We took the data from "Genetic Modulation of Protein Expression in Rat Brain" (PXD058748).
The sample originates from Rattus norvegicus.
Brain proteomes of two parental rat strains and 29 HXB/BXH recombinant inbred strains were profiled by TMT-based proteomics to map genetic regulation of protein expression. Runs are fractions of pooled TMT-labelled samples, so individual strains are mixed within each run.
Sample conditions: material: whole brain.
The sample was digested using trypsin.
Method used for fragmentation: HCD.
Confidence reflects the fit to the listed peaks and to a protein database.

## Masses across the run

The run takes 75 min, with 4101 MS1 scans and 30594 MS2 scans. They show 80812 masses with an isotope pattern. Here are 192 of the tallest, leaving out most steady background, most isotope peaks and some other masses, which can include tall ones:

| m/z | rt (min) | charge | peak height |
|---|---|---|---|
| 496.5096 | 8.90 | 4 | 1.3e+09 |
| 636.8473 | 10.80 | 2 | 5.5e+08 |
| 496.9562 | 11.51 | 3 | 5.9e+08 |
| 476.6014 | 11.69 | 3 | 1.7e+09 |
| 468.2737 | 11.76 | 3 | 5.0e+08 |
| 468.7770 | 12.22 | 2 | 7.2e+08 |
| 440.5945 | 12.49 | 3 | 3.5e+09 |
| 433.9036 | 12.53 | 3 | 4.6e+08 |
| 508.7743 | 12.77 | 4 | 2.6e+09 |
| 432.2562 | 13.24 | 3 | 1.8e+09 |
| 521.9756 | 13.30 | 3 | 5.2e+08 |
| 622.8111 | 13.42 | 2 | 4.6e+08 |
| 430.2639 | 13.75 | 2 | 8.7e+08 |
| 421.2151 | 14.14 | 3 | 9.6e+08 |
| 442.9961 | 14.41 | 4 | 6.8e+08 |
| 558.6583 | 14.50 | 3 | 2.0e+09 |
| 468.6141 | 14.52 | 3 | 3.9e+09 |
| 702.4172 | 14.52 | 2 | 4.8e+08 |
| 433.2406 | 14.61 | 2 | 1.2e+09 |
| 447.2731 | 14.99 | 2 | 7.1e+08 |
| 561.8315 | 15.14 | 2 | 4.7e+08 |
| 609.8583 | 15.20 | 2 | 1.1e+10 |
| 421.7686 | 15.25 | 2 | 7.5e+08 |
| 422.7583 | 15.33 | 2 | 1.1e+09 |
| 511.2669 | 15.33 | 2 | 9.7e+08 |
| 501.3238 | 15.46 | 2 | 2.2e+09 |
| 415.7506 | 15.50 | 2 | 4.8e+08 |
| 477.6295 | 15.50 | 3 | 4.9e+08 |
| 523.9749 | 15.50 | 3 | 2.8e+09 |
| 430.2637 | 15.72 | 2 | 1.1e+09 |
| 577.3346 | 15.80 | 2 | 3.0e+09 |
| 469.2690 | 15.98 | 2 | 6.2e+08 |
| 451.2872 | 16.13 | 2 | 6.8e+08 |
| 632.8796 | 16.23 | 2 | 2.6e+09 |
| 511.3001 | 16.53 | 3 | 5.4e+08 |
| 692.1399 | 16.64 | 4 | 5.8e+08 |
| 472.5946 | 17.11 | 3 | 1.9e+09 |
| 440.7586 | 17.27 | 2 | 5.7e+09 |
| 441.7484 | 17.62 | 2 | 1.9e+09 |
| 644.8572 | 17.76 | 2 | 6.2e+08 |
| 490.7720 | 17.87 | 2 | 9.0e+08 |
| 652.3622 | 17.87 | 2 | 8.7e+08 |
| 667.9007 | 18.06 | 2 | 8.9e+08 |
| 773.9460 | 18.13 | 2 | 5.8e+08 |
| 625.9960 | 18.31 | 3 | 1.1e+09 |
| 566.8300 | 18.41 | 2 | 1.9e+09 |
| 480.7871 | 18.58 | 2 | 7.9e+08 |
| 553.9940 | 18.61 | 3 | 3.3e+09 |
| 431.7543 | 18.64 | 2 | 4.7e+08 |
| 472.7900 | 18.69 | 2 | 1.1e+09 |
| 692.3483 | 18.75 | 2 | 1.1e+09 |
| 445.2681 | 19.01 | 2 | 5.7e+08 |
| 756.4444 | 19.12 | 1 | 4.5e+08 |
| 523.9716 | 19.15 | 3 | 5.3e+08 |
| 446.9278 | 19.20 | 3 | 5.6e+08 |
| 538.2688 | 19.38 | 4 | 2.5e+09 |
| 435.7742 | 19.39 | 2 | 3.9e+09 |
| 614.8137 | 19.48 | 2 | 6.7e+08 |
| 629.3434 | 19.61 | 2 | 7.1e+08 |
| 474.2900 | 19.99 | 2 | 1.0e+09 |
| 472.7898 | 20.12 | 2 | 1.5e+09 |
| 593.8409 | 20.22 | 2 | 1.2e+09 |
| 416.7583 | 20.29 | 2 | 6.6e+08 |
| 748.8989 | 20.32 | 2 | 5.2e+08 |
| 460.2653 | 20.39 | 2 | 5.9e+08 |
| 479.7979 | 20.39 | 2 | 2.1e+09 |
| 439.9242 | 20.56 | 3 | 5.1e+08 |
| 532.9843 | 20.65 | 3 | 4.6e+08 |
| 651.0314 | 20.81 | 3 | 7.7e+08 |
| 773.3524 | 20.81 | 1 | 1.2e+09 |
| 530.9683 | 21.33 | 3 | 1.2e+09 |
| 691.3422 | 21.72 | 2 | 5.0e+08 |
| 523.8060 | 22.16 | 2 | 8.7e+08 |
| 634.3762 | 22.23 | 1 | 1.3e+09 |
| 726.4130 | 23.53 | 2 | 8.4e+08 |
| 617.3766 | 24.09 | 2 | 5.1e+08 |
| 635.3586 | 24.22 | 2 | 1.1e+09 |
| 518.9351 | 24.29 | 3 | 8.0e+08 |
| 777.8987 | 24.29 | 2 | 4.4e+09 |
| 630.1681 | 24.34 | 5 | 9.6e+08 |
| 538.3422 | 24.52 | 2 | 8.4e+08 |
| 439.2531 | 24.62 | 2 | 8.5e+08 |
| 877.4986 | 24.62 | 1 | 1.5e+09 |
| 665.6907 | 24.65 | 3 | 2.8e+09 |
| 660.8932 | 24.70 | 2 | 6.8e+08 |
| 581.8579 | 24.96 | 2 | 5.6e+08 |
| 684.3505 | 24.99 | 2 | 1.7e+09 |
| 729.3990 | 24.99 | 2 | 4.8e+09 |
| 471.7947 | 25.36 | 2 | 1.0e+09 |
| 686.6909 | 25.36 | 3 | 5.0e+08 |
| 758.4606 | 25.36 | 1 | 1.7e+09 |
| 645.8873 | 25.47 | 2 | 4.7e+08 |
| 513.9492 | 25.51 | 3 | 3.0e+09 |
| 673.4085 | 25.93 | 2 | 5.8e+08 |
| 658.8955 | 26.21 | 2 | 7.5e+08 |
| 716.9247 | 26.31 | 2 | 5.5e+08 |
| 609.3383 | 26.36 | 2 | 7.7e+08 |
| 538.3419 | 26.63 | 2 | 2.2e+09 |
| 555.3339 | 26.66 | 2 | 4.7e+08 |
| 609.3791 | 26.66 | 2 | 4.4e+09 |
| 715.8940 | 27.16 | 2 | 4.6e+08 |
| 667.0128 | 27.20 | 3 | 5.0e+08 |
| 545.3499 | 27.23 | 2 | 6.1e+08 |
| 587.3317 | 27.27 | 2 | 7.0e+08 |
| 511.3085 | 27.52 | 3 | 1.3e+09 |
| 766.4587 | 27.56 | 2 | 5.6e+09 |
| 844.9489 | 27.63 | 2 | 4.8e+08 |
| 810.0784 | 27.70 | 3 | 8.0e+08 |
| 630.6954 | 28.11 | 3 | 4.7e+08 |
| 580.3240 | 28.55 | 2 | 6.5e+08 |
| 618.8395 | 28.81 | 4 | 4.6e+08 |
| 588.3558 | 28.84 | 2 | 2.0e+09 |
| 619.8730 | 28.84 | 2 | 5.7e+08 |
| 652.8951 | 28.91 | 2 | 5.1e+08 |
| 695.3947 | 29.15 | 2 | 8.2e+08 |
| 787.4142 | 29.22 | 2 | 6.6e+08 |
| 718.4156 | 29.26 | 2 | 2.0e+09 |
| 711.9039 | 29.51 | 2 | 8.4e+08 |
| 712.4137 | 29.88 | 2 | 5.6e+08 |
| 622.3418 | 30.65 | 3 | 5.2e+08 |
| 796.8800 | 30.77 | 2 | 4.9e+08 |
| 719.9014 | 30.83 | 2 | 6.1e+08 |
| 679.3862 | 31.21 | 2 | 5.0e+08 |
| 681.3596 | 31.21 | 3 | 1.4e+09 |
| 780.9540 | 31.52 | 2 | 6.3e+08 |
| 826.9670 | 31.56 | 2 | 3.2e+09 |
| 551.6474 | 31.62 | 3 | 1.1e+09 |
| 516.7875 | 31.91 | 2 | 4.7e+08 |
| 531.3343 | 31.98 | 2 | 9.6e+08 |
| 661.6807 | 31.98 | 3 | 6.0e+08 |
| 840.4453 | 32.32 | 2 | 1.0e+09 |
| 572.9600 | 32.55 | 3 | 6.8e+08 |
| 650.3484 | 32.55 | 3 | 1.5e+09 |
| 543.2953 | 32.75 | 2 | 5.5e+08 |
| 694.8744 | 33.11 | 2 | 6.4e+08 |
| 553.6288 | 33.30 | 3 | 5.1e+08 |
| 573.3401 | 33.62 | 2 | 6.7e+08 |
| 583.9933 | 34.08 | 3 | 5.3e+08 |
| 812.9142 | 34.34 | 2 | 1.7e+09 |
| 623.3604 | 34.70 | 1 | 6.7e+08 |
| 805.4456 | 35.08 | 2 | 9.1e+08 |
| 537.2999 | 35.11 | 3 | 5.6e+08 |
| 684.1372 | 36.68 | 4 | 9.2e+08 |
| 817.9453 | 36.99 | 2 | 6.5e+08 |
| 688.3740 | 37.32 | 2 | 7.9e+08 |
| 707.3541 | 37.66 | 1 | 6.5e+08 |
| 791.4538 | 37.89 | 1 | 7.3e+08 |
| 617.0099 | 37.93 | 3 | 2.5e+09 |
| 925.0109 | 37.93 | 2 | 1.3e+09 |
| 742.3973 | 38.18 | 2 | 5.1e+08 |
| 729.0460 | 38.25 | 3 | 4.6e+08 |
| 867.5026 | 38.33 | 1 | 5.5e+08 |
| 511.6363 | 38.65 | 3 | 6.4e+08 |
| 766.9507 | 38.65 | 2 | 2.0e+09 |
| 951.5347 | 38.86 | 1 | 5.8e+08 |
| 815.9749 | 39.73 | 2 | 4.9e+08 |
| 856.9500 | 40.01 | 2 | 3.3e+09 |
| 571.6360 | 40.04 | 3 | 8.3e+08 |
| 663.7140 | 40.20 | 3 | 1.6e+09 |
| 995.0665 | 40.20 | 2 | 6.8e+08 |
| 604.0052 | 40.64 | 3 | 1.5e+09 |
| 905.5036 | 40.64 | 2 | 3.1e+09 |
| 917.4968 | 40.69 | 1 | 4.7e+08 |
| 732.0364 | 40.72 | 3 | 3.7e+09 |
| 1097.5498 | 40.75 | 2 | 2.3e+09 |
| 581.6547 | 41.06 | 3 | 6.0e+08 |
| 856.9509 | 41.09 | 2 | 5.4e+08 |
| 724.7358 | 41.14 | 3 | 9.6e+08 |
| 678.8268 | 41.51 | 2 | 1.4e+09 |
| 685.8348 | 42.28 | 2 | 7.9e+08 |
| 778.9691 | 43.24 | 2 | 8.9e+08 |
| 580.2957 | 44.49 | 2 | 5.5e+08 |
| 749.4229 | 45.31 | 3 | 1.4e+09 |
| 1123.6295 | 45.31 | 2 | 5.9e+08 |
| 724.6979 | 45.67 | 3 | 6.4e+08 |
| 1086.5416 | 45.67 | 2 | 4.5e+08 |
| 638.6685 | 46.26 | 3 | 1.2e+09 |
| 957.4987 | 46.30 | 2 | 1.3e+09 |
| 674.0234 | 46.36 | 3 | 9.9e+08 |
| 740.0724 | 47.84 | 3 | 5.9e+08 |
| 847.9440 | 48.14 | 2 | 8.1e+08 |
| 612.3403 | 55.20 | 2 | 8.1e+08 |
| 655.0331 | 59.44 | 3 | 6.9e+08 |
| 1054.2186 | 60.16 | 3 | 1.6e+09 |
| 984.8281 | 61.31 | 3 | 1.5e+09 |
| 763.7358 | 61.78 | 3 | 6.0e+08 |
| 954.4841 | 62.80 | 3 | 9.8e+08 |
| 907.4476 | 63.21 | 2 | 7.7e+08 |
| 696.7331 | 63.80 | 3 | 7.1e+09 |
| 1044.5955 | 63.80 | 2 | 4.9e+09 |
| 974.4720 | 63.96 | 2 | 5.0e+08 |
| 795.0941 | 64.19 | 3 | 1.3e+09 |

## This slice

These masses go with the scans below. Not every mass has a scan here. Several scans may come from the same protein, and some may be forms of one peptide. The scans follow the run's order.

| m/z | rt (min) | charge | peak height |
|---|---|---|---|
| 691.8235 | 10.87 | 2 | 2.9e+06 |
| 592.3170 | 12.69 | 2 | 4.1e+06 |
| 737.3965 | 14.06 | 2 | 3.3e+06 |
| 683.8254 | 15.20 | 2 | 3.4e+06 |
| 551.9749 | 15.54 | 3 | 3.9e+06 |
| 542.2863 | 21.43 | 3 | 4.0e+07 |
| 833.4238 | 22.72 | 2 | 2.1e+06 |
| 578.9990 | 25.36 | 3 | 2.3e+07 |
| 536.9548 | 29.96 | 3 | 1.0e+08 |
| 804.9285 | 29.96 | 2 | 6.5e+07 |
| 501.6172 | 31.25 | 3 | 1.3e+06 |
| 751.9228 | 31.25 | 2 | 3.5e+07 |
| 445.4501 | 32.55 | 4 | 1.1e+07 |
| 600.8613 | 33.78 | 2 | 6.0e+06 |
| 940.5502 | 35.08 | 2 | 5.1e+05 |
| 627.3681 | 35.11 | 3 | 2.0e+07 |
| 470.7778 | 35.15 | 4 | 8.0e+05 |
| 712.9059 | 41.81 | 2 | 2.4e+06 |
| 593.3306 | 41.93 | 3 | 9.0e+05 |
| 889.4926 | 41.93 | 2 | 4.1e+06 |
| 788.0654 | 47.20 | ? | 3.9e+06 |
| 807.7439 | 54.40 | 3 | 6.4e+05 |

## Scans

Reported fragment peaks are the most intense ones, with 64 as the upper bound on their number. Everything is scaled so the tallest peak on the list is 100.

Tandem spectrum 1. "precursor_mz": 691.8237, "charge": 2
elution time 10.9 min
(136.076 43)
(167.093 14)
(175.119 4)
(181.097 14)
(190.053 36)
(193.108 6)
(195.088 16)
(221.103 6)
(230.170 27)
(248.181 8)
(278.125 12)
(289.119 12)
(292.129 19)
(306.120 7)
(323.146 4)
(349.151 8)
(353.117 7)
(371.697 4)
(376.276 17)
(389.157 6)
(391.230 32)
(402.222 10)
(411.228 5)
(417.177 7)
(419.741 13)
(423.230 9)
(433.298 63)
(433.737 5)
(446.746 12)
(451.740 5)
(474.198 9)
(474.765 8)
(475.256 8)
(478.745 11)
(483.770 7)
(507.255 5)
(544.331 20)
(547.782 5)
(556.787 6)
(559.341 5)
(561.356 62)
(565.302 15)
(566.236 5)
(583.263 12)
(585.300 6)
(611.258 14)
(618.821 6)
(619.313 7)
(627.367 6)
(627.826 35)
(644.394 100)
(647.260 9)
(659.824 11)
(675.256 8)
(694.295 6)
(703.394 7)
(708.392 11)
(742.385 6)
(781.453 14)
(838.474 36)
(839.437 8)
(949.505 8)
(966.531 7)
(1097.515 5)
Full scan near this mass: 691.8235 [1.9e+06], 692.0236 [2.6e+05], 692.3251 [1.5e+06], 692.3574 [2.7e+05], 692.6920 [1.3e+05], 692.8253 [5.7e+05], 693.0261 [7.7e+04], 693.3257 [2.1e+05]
Top candidate: [Acetyl]-M[Oxidation]YQGHM[Oxidation]QGK[TMT6plex] (99%)
Labelled peaks:
- 376.276: y1 +K[TMT6plex]
- 433.298: y2 +G
- 561.356: y3 +Q
- 708.392: y4 +M[Oxidation]
- 423.230: y5++ +H
- 451.740: y6++ +G
- 190.053: b1 +[Acetyl]-M[Oxidation]
- 353.117: b2 +Y
- 675.256: b5 +QGH
- 544.331: y3-NH3
- 644.394: y4-CH4SO
- 781.453: y5-CH4SO
- 391.230: y5-CH4SO++
- 838.474: y6-CH4SO
- 419.741: y6-CH4SO++
- 966.531: y7-CH4SO
- 507.255: y7-NH3++
- 289.119: b2-CH4SO
- 417.177: b3-CH4SO
- 474.198: b4-CH4SO
- 611.258: b5-CH4SO
- 647.260: a5
- 659.824: parent-CH4SO++
- 323.146: QGH internal
- 349.151: YQG internal
- 136.076: immonium Y
- 230.170: tag ion

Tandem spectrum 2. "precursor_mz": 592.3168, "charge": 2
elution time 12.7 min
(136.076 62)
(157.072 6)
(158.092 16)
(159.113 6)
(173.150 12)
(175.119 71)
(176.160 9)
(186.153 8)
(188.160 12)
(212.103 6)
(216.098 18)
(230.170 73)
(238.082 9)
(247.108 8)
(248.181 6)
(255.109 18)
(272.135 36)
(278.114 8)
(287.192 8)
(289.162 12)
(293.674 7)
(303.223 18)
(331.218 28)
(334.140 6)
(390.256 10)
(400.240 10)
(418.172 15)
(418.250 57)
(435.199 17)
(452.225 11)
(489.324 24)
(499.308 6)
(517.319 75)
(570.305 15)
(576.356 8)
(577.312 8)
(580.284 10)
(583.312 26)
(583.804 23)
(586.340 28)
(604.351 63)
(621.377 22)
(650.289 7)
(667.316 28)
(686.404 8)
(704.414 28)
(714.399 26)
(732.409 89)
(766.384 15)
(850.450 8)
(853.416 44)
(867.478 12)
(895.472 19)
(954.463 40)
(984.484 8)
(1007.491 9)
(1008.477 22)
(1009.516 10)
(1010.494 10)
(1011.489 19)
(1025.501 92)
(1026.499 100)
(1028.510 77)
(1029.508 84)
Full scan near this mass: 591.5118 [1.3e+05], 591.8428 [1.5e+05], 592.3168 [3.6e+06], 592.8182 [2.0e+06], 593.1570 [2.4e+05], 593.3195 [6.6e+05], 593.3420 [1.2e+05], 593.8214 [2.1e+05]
Top candidate: [TMT6plex]-TSVSQYNR (99%)
Labelled peaks:
- 175.119: y1 +R
- 289.162: y2 +N
- 452.225: y3 +Y
- 580.284: y4 +Q
- 667.316: y5 +S
- 766.384: y6 +V
- 853.416: y7 +S
- 331.218: b1 +[TMT6plex]-T
- 418.250: b2 +S
- 517.319: b3 +V
- 604.351: b4 +S
- 732.409: b5 +Q
- 895.472: b6 +Y
- 1009.516: b7 +N
- 158.092: y1-NH3
- 272.135: y2-NH3
- 435.199: y3-NH3
- 650.289: y5-NH3
- 400.240: b2-H2O
- 499.308: b3-H2O
- 586.340: b4-H2O
- 714.399: b5-H2O
- 303.223: a1
- 390.256: a2
- 489.324: a3
- 576.356: a4
- 704.414: a5
- 867.478: a6
- 583.312: parent-H2O++
- 583.804: parent-NH3++
- 216.098: SQ internal
- 278.114: YN internal
- 136.076: immonium Y
- 230.170: tag ion

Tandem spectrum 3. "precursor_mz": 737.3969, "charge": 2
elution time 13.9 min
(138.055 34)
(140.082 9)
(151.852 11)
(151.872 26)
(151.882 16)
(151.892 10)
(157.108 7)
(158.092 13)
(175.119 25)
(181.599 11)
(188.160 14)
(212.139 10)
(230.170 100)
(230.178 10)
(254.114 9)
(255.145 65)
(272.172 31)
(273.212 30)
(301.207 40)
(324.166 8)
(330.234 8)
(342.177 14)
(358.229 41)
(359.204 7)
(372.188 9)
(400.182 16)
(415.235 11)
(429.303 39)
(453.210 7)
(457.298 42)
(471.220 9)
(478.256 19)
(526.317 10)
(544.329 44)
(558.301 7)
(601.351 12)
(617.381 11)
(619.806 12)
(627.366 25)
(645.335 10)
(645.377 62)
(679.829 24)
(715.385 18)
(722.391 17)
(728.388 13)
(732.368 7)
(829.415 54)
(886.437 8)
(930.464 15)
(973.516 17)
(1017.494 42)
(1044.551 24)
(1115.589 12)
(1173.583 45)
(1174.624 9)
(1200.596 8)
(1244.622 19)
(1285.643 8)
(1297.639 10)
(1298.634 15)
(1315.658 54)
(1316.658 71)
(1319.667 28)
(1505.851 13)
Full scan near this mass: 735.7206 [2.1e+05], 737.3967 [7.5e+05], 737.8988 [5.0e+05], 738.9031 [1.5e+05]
Top candidate: [TMT6plex]-AGVSTPSSGAASPR (99%)
Labelled peaks:
- 175.119: y1 +R
- 272.172: y2 +P
- 359.204: y3 +S
- 558.301: y6 +GAA
- 645.335: y7 +S
- 732.368: y8 +S
- 829.415: y9 +P
- 930.464: y10 +T
- 1017.494: y11 +S
- 1173.583: y13 +GV
- 301.207: b1 +[TMT6plex]-A
- 358.229: b2 +G
- 457.298: b3 +V
- 544.329: b4 +S
- 645.377: b5 +T
- 973.516: b9
- 1044.551: b10 +A
- 1115.589: b11 +A
- 157.108: y1-H2O
- 158.092: y1-NH3
- 255.145: y2-NH3
- 342.177: y3-NH3
- 526.317: b4-H2O
- 627.366: b5-H2O
- 273.212: a1
- 330.234: a2
- 429.303: a3
- 617.381: a5
- 728.388: parent-H2O++
- 400.182: PSSGA internal
- 471.220: PSSGAA internal
- 230.170: tag ion

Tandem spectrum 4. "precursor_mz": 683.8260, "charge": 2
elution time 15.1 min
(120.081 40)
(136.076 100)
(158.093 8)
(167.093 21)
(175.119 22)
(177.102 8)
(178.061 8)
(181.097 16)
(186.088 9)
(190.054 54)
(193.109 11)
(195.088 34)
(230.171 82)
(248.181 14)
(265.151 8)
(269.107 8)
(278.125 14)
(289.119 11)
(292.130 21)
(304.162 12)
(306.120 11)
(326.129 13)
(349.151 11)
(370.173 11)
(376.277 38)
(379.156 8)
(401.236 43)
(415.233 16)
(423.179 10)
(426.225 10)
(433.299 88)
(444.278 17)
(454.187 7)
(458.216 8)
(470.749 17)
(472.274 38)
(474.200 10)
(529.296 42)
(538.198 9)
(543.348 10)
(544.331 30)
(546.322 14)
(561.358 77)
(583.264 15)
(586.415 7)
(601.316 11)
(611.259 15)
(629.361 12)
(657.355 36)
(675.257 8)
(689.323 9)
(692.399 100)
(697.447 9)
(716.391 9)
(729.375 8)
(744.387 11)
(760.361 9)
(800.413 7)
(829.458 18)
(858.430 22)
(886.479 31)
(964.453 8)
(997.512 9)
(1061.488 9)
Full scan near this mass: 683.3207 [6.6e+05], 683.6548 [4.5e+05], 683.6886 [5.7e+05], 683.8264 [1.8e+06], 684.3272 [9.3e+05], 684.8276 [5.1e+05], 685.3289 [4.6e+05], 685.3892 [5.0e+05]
Against scan 1, the neutral mass is about 16.00 Da lighter. Shared peaks include that scan's b1, b5, y1, y2 and y3. Shifted by that mass, divided by the ion's charge: that scan's y4 to 692.399, y5++ to 415.233.
Top candidate: [Acetyl]-M[Oxidation]YQGHMQGK[TMT6plex] (99%)
Labelled peaks:
- 376.277: y1 +K[TMT6plex]
- 433.299: y2 +G
- 561.358: y3 +Q
- 692.399: y4 +M
- 829.458: y5 +H
- 415.233: y5++
- 886.479: y6 +G
- 190.054: b1 +[Acetyl]-M[Oxidation]
- 538.198: b4 +YQG
- 675.257: b5 +H
- 543.348: y3-H2O
- 544.331: y3-NH3
- 997.512: y7-NH3
- 289.119: b2-CH4SO
- 474.200: b4-CH4SO
- 611.259: b5-CH4SO
- 158.093: QG-CO internal
- 167.093: GH-CO internal
- 186.088: QG internal
- 195.088: GH internal
- 269.107: HM internal
- 292.130: YQ internal
- 326.129: GHM internal
- 349.151: YQG internal
- 454.187: QGHM internal
- 136.076: immonium Y
- 230.171: tag ion

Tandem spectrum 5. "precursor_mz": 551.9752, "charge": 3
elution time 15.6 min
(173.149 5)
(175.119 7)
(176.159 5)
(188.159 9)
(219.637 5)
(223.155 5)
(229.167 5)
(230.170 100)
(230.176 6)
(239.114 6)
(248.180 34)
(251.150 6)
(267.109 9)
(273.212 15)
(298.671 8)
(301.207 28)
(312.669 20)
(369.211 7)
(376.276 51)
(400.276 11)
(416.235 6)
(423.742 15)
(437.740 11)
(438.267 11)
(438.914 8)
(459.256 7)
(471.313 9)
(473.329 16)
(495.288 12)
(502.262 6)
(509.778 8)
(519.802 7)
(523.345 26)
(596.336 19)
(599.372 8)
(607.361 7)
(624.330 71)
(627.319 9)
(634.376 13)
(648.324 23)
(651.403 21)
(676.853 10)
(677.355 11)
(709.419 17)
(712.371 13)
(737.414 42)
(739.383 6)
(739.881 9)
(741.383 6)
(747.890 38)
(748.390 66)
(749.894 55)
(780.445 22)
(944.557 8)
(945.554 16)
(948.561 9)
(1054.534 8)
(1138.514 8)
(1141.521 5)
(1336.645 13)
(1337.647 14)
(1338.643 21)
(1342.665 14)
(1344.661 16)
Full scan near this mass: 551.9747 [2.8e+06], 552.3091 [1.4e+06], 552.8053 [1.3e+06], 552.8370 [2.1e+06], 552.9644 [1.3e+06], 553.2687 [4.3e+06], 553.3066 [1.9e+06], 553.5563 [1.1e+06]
Top candidate: [TMT6plex]-AHGELHEQFK[TMT6plex] (99%)
Labelled peaks:
- 376.276: y1 +K[TMT6plex]
- 523.345: y2 +F
- 651.403: y3 +Q
- 780.445: y4 +E
- 459.256: y5++ +H
- 677.355: y9++
- 301.207: b1 +[TMT6plex]-A
- 438.267: b2 +H
- 219.637: b2++
- 495.288: b3 +G
- 624.330: b4 +E
- 312.669: b4++
- 737.414: b5 +L
- 369.211: b5++
- 437.740: b6++ +H
- 502.262: b7++ +E
- 634.376: y3-NH3
- 273.212: a1
- 596.336: a4
- 709.419: a5
- 230.170: tag ion

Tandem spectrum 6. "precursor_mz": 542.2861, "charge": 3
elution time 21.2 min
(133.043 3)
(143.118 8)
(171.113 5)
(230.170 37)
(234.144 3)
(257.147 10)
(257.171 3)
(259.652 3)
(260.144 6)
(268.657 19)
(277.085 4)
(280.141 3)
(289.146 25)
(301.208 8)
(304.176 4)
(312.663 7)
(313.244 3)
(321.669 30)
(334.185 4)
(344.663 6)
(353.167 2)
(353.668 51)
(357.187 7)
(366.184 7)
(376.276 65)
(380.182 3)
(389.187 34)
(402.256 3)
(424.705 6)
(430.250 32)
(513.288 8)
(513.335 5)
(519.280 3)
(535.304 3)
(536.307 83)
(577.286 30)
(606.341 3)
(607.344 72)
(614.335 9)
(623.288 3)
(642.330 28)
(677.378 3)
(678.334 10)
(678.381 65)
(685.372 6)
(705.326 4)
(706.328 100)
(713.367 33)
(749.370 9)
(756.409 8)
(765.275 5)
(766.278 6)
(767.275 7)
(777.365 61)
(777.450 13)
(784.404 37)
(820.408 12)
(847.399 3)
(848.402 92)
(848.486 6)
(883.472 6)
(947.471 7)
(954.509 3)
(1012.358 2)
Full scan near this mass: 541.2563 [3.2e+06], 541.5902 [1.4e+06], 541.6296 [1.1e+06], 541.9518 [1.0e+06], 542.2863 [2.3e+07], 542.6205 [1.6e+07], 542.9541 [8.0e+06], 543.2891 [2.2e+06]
Top candidate: [TMT6plex]-AEM[Oxidation]EAAVAAC[Carbamidomethyl]K[TMT6plex] (99%)
Labelled peaks:
- 376.276: y1 +K[TMT6plex]
- 536.307: y2 +C[Carbamidomethyl]
- 268.657: y2++
- 607.344: y3 +A
- 304.176: y3++
- 678.381: y4 +A
- 777.450: y5 +V
- 848.486: y6 +A
- 301.208: b1 +[TMT6plex]-A
- 430.250: b2 +E
- 577.286: b3 +M[Oxidation]
- 706.328: b4 +E
- 777.365: b5 +A
- 848.402: b6 +A
- 947.471: b7 +V
- 519.280: y2-NH3
- 260.144: y2-NH3++
- 513.288: b3-CH4SO
- 642.330: b4-CH4SO
- 713.367: b5-CH4SO
- 784.404: b6-CH4SO
- 883.472: b7-CH4SO
- 954.509: b8-CH4SO
- 402.256: a2
- 678.334: a4
- 749.370: a5
- 820.408: a6
- 143.118: AV-CO internal
- 171.113: AV internal
- 277.085: EM[Oxidation] internal
- 133.043: immonium C(cam)
- 230.170: tag ion

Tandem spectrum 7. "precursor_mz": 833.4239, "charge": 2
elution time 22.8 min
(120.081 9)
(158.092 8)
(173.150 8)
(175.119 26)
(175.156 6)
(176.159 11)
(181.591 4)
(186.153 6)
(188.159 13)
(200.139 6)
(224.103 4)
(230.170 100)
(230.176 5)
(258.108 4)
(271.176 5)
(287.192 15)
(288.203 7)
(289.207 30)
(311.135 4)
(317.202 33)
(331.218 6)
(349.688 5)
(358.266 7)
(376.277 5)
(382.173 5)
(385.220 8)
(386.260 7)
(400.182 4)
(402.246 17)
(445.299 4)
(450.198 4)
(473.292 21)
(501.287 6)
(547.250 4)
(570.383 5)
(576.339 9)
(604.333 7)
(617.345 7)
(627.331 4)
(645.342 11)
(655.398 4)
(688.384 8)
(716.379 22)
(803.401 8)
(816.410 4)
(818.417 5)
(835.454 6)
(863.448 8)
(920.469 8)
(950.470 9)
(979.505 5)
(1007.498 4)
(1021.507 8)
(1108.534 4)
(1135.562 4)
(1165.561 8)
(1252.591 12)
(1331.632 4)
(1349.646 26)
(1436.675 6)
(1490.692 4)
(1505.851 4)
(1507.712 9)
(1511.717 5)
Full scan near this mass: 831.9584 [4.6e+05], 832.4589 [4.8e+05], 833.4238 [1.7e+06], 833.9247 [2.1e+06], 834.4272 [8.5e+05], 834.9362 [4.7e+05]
Top candidate: [TMT6plex]-SPSGSAFGSQENLR (99%)
Labelled peaks:
- 175.119: y1 +R
- 288.203: y2 +L
- 402.246: y3 +N
- 803.401: y7
- 950.470: y8 +F
- 1021.507: y9 +A
- 1108.534: y10 +S
- 1165.561: y11 +G
- 1252.591: y12 +S
- 1349.646: y13 +P
- 317.202: b1 +[TMT6plex]-S
- 501.287: b3 +PS
- 645.342: b5 +GS
- 716.379: b6 +A
- 863.448: b7 +F
- 920.469: b8 +G
- 1007.498: b9 +S
- 1135.562: b10 +Q
- 158.092: y1-NH3
- 271.176: y2-NH3
- 385.220: y3-NH3
- 1331.632: y13-H2O
- 627.331: b5-H2O
- 289.207: a1
- 386.260: a2
- 473.292: a3
- 617.345: a5
- 688.384: a6
- 835.454: a7
- 979.505: a9
- 258.108: QE internal
- 400.182: PSGSA internal
- 547.250: PSGSAF internal
- 120.081: immonium F
- 230.170: tag ion

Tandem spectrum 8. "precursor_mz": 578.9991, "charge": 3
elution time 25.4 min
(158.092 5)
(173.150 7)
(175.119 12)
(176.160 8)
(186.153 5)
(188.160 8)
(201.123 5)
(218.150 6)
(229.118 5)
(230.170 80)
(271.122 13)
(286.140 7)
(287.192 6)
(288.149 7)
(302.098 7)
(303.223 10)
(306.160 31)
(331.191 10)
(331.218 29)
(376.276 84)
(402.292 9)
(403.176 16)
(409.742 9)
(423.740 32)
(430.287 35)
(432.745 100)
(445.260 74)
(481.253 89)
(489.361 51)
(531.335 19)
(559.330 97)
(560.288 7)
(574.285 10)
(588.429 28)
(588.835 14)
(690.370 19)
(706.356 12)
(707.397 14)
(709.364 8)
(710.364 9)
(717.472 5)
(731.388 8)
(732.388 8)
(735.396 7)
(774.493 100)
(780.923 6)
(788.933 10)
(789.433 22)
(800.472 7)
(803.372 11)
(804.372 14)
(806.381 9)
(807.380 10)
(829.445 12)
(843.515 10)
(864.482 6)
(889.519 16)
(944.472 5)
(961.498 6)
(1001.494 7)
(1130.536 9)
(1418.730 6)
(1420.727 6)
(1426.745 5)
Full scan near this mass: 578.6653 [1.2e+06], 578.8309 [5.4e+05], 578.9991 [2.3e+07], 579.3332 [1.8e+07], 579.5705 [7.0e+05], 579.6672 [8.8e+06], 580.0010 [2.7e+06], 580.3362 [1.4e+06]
Top candidate: [TMT6plex]-TVEMRDGEVIK[TMT6plex] (99%)
Labelled peaks:
- 376.276: y1 +K[TMT6plex]
- 489.361: y2 +I
- 588.429: y3 +V
- 717.472: y4 +E
- 774.493: y5 +G
- 889.519: y6 +D
- 445.260: y6++
- 588.835: y8++ +MR
- 331.218: b1 +[TMT6plex]-T
- 430.287: b2 +V
- 559.330: b3 +E
- 690.370: b4 +M
- 423.740: b5++ +R
- 961.498: b6 +D
- 481.253: b6++
- 574.285: b8++ +GE
- 829.445: b5-NH3
- 944.472: b6-NH3
- 1001.494: b7-NH3
- 1130.536: b8-NH3
- 303.223: a1
- 402.292: a2
- 531.335: a3
- 201.123: VE-CO internal
- 229.118: VE internal
- 286.140: GEV internal
- 288.149: MR internal
- 302.098: DGE internal
- 403.176: MRD internal
- 230.170: tag ion

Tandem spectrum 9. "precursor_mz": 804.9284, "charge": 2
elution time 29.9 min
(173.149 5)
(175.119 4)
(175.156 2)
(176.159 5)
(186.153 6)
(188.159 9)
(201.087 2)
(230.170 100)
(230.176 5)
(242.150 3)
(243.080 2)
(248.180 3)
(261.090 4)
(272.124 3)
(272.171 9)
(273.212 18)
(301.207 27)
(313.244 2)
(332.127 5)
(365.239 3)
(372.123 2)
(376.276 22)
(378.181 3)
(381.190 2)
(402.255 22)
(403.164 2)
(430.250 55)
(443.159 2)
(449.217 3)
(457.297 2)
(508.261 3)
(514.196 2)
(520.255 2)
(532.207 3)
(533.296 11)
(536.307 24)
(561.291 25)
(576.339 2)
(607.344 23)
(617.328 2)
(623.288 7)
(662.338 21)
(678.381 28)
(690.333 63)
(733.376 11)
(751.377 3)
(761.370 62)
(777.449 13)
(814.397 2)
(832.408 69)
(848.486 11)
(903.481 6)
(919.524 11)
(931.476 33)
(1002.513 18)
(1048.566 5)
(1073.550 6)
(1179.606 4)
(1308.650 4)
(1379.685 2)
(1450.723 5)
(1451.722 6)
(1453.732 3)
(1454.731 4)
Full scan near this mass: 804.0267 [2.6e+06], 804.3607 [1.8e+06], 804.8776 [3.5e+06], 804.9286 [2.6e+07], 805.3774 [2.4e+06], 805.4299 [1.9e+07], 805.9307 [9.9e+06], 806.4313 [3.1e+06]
Compared with scan 6, the neutral mass is about 15.99 Da lighter. The peaks in common include that scan's b1, b2, y1, y2, y3, y4, y5 and y6. Moved by the same mass: that scan's b3 to 561.291, b4 to 690.333, b5 to 761.370, b6 to 832.408, b7 to 931.476.
Top candidate: [TMT6plex]-AEMEAAVAAC[Carbamidomethyl]K[TMT6plex] (99%)
Labelled peaks:
- 376.276: y1 +K[TMT6plex]
- 536.307: y2 +C[Carbamidomethyl]
- 607.344: y3 +A
- 678.381: y4 +A
- 777.449: y5 +V
- 848.486: y6 +A
- 919.524: y7 +A
- 1048.566: y8 +E
- 1179.606: y9 +M
- 1308.650: y10 +E
- 301.207: b1 +[TMT6plex]-A
- 430.250: b2 +E
- 561.291: b3 +M
- 690.333: b4 +E
- 761.370: b5 +A
- 832.408: b6 +A
- 931.476: b7 +V
- 1002.513: b8 +A
- 1073.550: b9 +A
- 814.397: b6-H2O
- 273.212: a1
- 402.255: a2
- 533.296: a3
- 662.338: a4
- 733.376: a5
- 903.481: a7
- 201.087: EA internal
- 242.150: AAV internal
- 243.080: EM-H2O internal
- 261.090: EM internal
- 272.124: EAA internal
- 332.127: MEA internal
- 403.164: MEAA internal
- 230.170: tag ion

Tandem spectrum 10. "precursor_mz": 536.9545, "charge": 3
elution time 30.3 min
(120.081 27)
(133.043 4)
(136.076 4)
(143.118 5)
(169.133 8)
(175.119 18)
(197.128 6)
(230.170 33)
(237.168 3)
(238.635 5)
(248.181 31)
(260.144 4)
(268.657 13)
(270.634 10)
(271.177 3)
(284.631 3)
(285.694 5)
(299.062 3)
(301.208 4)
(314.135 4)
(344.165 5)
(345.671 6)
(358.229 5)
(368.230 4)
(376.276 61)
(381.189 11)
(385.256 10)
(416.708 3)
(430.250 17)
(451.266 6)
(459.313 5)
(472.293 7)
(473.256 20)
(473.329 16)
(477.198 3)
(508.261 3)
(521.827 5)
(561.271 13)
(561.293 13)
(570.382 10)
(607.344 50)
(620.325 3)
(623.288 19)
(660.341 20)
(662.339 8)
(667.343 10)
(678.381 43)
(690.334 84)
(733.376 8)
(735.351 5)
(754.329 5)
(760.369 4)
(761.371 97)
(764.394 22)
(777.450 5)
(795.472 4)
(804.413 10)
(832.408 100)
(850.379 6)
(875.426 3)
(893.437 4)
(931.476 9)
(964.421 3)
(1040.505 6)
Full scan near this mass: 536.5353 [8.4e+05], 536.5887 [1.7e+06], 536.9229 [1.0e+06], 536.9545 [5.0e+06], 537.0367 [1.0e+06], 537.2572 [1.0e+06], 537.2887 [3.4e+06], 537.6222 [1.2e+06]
The same neutral mass as scan 9, at another charge and at about the same time. Recurring here: scan 9's b4, b5, b6, b7, y1, y3, y4 and y5.
Top candidate: [TMT6plex]-AEMEAAVAAC[Carbamidomethyl]K[TMT6plex] (99%)
Labelled peaks:
- 376.276: y1 +K[TMT6plex]
- 268.657: y2++ +C[Carbamidomethyl]
- 607.344: y3 +A
- 678.381: y4 +A
- 777.450: y5 +V
- 301.208: b1 +[TMT6plex]-A
- 430.250: b2 +E
- 561.293: b3 +M
- 690.334: b4 +E
- 761.371: b5 +A
- 832.408: b6 +A
- 931.476: b7 +V
- 260.144: y2-NH3++
- 662.339: a4
- 733.376: a5
- 804.413: a6
- 133.043: immonium C(cam)
- 230.170: tag ion

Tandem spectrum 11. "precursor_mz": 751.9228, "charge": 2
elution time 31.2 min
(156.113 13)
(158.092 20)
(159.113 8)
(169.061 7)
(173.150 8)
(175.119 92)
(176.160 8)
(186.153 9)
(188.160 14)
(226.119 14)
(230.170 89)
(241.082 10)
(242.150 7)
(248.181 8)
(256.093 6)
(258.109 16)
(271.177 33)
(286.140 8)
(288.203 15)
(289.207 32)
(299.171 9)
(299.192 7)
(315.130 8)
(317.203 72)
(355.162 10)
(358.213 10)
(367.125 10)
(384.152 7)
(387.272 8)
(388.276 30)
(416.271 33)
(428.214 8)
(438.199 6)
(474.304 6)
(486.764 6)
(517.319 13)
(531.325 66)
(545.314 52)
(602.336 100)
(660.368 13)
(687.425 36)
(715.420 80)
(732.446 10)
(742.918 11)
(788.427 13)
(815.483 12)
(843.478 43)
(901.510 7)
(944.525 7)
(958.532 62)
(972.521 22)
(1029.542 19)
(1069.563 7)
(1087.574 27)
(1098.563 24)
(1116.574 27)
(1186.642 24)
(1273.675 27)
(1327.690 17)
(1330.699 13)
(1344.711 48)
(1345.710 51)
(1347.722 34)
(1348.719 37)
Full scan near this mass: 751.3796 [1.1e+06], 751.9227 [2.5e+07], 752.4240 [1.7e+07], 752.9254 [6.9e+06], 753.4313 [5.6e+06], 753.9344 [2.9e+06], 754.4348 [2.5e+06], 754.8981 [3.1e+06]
Top candidate: [TMT6plex]-SVEGLQEGSVLR (99%)
Labelled peaks:
- 175.119: y1 +R
- 288.203: y2 +L
- 387.272: y3 +V
- 474.304: y4 +S
- 531.325: y5 +G
- 660.368: y6 +E
- 788.427: y7 +Q
- 901.510: y8 +L
- 958.532: y9 +G
- 1087.574: y10 +E
- 1186.642: y11 +V
- 317.203: b1 +[TMT6plex]-S
- 416.271: b2 +V
- 545.314: b3 +E
- 602.336: b4 +G
- 715.420: b5 +L
- 843.478: b6 +Q
- 972.521: b7 +E
- 1029.542: b8 +G
- 1116.574: b9 +S
- 158.092: y1-NH3
- 271.177: y2-NH3
- 1069.563: y10-H2O
- 1098.563: b9-H2O
- 289.207: a1
- 388.276: a2
- 517.319: a3
- 687.425: a5
- 815.483: a6
- 944.525: a7
- 742.918: parent-H2O++
- 242.150: LQ internal
- 258.109: QE internal
- 286.140: VEG internal
- 299.171: GLQ internal
- 315.130: QEG internal
- 428.214: EGLQ internal
- 230.170: tag ion

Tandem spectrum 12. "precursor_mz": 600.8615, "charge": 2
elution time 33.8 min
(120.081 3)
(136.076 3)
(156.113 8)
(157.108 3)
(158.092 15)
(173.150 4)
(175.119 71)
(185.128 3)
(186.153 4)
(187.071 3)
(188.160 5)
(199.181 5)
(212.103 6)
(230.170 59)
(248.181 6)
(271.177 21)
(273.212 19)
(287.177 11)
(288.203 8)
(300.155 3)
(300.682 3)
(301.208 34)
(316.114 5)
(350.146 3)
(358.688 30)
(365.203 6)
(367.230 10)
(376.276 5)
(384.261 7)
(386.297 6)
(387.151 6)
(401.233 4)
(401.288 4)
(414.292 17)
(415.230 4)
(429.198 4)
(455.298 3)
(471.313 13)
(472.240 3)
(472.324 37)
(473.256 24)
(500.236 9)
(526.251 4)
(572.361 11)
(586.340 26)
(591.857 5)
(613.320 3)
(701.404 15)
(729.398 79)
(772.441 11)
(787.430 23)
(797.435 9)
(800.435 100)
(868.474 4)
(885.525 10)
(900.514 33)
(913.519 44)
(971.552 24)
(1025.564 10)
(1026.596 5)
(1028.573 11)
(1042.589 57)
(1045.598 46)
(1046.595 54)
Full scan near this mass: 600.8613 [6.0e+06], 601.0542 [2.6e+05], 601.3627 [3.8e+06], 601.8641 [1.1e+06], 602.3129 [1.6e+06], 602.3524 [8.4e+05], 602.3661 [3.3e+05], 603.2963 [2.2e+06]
Top candidate: [TMT6plex]-ALGEEALLR (99%)
Labelled peaks:
- 175.119: y1 +R
- 288.203: y2 +L
- 401.288: y3 +L
- 472.324: y4 +A
- 787.430: y7 +GEE
- 900.514: y8 +L
- 301.208: b1 +[TMT6plex]-A
- 414.292: b2 +L
- 471.313: b3 +G
- 729.398: b5 +EE
- 800.435: b6 +A
- 913.519: b7 +L
- 1026.596: b8 +L
- 157.108: y1-H2O
- 158.092: y1-NH3
- 271.177: y2-NH3
- 384.261: y3-NH3
- 455.298: y4-NH3
- 273.212: a1
- 386.297: a2
- 701.404: a5
- 772.441: a6
- 885.525: a7
- 591.857: parent-H2O++
- 185.128: AL internal
- 187.071: GE internal
- 300.155: LGE internal
- 316.114: GEE internal
- 387.151: GEEA internal
- 429.198: LGEE internal
- 230.170: tag ion

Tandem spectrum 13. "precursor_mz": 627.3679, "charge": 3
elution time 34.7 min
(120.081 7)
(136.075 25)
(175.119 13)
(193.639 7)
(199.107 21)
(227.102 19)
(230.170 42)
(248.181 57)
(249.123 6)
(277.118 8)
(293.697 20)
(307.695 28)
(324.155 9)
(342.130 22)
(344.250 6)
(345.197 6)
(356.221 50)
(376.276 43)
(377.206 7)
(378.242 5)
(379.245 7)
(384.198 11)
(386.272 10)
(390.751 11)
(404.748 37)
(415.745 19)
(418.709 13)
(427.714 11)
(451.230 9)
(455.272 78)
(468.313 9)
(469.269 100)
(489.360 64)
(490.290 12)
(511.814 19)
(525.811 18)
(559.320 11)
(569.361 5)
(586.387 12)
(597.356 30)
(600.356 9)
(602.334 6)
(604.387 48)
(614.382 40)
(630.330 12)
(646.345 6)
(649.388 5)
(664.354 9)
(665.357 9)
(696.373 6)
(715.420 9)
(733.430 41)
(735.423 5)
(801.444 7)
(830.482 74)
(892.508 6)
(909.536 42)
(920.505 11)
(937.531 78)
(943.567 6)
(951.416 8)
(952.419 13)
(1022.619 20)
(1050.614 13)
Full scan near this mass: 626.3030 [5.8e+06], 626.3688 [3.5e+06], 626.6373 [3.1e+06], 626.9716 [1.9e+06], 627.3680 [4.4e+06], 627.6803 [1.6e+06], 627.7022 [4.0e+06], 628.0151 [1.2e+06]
Top candidate: [TMT6plex]-RVEPPELPEDLK[TMT6plex] (99%)
Labelled peaks:
- 376.276: y1 +K[TMT6plex]
- 489.360: y2 +L
- 604.387: y3 +D
- 733.430: y4 +E
- 830.482: y5 +P
- 415.745: y5++
- 943.567: y6 +L
- 386.272: b1 +[TMT6plex]-R
- 193.639: b1++
- 614.382: b3 +VE
- 307.695: b3++
- 356.221: b4++ +P
- 404.748: b5++ +P
- 937.531: b6 +E
- 469.269: b6++
- 1050.614: b7 +L
- 525.811: b7++
- 696.373: b10++ +PED
- 715.420: y4-H2O
- 468.313: b2-NH3
- 597.356: b3-NH3
- 920.505: b6-NH3
- 586.387: a3
- 909.536: a6
- 1022.619: a7
- 199.107: EP-CO internal
- 227.102: EP internal
- 324.155: EPP internal
- 342.130: PED internal
- 230.170: tag ion

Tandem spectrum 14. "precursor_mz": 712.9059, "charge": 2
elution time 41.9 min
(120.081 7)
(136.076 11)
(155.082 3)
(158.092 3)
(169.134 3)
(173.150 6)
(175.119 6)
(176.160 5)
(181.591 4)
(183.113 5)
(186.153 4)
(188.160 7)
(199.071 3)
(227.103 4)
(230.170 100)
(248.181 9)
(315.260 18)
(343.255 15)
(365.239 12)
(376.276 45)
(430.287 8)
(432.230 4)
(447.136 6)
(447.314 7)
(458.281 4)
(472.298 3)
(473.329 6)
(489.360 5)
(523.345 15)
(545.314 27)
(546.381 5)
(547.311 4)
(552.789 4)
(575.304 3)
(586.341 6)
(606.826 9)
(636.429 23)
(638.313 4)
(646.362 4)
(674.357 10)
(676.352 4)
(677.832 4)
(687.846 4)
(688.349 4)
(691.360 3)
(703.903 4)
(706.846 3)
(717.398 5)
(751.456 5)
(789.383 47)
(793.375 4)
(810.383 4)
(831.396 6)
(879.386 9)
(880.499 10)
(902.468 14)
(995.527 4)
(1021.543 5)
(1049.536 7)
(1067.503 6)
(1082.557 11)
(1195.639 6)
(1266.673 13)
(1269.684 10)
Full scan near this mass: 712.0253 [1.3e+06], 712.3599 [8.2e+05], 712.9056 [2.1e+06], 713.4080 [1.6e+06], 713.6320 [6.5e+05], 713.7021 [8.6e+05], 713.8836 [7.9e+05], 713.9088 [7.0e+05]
Top candidate: [TMT6plex]-LSDEDLFK[TMT6plex] (99%)
Labelled peaks:
- 376.276: y1 +K[TMT6plex]
- 523.345: y2 +F
- 636.429: y3 +L
- 751.456: y4 +D
- 880.499: y5 +E
- 995.527: y6 +D
- 1082.557: y7 +S
- 343.255: b1 +[TMT6plex]-L
- 430.287: b2 +S
- 545.314: b3 +D
- 674.357: b4 +E
- 789.383: b5 +D
- 902.468: b6 +L
- 1049.536: b7 +F
- 315.260: a1
- 646.362: a4
- 1021.543: a7
- 703.903: parent-H2O++
- 447.136: SDED internal
- 120.081: immonium F
- 230.170: tag ion

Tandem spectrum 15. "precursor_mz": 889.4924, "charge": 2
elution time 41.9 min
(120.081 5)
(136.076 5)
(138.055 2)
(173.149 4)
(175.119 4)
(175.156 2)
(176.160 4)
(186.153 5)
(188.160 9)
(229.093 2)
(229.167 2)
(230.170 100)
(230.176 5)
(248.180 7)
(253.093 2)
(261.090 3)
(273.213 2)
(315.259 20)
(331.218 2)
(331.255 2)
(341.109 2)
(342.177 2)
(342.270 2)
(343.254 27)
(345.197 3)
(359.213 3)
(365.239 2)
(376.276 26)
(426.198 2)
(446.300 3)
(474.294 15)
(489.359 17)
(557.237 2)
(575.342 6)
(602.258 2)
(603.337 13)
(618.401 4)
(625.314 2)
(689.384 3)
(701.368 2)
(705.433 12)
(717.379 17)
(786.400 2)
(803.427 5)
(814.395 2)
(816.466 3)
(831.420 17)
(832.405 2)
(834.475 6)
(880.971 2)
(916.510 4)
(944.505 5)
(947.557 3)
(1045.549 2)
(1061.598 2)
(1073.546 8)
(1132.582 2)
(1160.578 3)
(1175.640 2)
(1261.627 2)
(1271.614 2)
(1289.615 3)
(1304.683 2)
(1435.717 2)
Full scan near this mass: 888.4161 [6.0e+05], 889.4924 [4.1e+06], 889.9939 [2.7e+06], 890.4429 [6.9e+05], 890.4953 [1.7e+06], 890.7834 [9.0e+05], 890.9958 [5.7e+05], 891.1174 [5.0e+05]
Top candidate: [TMT6plex]-IMENNLESELK[TMT6plex] (99%)
Labelled peaks:
- 376.276: y1 +K[TMT6plex]
- 489.359: y2 +L
- 618.401: y3 +E
- 705.433: y4 +S
- 834.475: y5 +E
- 947.557: y6 +L
- 1061.598: y7 +N
- 1175.640: y8 +N
- 1304.683: y9 +E
- 1435.717: y10 +M
- 343.254: b1 +[TMT6plex]-I
- 474.294: b2 +M
- 603.337: b3 +E
- 717.379: b4 +N
- 831.420: b5 +N
- 944.505: b6 +L
- 1073.546: b7 +E
- 1160.578: b8 +S
- 1289.615: b9 +E
- 816.466: y5-H2O
- 814.395: b5-NH3
- 1271.614: b9-H2O
- 315.259: a1
- 446.300: a2
- 575.342: a3
- 689.384: a4
- 803.427: a5
- 916.510: a6
- 1045.549: a7
- 1132.582: a8
- 1261.627: a9
- 880.971: parent-NH3++
- 229.093: NN internal
- 261.090: ME internal
- 342.177: NNL internal
- 230.170: tag ion

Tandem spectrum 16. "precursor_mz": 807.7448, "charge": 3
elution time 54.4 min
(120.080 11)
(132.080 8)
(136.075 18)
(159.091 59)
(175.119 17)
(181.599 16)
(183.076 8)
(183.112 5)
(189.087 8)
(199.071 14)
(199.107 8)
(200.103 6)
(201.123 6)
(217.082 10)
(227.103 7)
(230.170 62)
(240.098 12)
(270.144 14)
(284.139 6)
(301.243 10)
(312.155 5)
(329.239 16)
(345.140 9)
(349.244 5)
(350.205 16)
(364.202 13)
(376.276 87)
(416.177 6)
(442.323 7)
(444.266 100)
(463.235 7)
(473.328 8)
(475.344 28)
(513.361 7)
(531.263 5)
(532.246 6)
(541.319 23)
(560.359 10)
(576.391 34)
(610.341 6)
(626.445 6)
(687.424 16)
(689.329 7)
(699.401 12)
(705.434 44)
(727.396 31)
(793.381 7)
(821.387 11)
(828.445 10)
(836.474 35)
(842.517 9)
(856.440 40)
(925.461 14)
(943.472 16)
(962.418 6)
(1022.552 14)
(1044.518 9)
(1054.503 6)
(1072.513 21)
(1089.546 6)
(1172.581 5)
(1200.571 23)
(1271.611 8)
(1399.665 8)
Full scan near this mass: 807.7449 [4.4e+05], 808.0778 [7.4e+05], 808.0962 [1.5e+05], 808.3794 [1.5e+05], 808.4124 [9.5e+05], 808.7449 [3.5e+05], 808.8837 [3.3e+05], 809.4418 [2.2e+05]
Top candidate: [TMT6plex]-VDPWESEQAQWMETVK[TMT6plex] (99%)
Labelled peaks:
- 376.276: y1 +K[TMT6plex]
- 475.344: y2 +V
- 576.391: y3 +T
- 705.434: y4 +E
- 836.474: y5 +M
- 1022.552: y6 +W
- 329.239: b1 +[TMT6plex]-V
- 444.266: b2 +D
- 541.319: b3 +P
- 727.396: b4 +W
- 856.440: b5 +E
- 943.472: b6 +S
- 1072.513: b7 +E
- 1200.571: b8 +Q
- 1271.611: b9 +A
- 1399.665: b10 +Q
- 687.424: y4-H2O
- 925.461: b6-H2O
- 1054.503: b7-H2O
- 301.243: a1
- 699.401: a4
- 828.445: a5
- 1044.518: a7
- 1172.581: a8
- 183.112: TV-H2O internal
- 189.087: ES-CO internal
- 199.071: ES-H2O internal
- 200.103: QA internal
- 201.123: TV internal
- 217.082: ES internal
- 284.139: PW internal
- 345.140: SEQ internal
- 416.177: SEQA internal
- 159.091: immonium W
- 230.170: tag ion

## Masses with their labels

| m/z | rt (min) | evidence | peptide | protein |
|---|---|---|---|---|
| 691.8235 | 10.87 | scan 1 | [Acetyl]-M[Oxidation]YQGHM[Oxidation]QGK[TMT6plex] | Pex5l |
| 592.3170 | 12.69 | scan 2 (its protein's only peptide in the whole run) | [TMT6plex]-TSVSQYNR | Dock11 (rests on one peptide) |
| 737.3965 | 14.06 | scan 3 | [TMT6plex]-AGVSTPSSGAASPR | Slain2 |
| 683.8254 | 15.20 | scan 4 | [Acetyl]-M[Oxidation]YQGHMQGK[TMT6plex] | Pex5l |
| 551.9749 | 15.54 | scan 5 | [TMT6plex]-AHGELHEQFK[TMT6plex] | Dock7 |
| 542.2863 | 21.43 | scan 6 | [TMT6plex]-AEM[Oxidation]EAAVAAC[Carbamidomethyl]K[TMT6plex] | Aldh6a1 |
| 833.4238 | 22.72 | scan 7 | [TMT6plex]-SPSGSAFGSQENLR | Dock7 |
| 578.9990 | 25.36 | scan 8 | [TMT6plex]-TVEMRDGEVIK[TMT6plex] | Gfap |
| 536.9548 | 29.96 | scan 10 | [TMT6plex]-AEMEAAVAAC[Carbamidomethyl]K[TMT6plex] | Aldh6a1 |
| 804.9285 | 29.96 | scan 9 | [TMT6plex]-AEMEAAVAAC[Carbamidomethyl]K[TMT6plex] | Aldh6a1 |
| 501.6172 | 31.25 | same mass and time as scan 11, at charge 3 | [TMT6plex]-SVEGLQEGSVLR | Cluh |
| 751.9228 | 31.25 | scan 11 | [TMT6plex]-SVEGLQEGSVLR | Cluh |
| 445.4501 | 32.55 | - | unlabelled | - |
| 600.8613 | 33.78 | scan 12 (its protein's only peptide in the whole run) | [TMT6plex]-ALGEEALLR | Sec14l1 (rests on one peptide) |
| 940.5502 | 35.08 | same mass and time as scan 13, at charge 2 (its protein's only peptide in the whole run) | [TMT6plex]-RVEPPELPEDLK[TMT6plex] | Them6 (rests on one peptide) |
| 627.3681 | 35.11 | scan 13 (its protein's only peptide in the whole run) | [TMT6plex]-RVEPPELPEDLK[TMT6plex] | Them6 (rests on one peptide) |
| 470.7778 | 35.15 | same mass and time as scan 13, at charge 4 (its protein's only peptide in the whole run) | [TMT6plex]-RVEPPELPEDLK[TMT6plex] | Them6 (rests on one peptide) |
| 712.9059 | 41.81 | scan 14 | [TMT6plex]-LSDEDLFK[TMT6plex] | a variant or close relative of Dock7 |
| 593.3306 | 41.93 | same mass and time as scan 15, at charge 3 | [TMT6plex]-IMENNLESELK[TMT6plex] | Dock7 |
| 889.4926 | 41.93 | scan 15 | [TMT6plex]-IMENNLESELK[TMT6plex] | Dock7 |
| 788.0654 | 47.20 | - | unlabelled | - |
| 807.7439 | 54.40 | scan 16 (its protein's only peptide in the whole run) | [TMT6plex]-VDPWESEQAQWMETVK[TMT6plex] | Nmnat3 (rests on one peptide) |

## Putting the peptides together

- Scans 5, 7, 14 and 15: 4 peptides of Dedicator of cytokinesis 7 (Dock7, A0A8I6ACL2) or of its close relatives.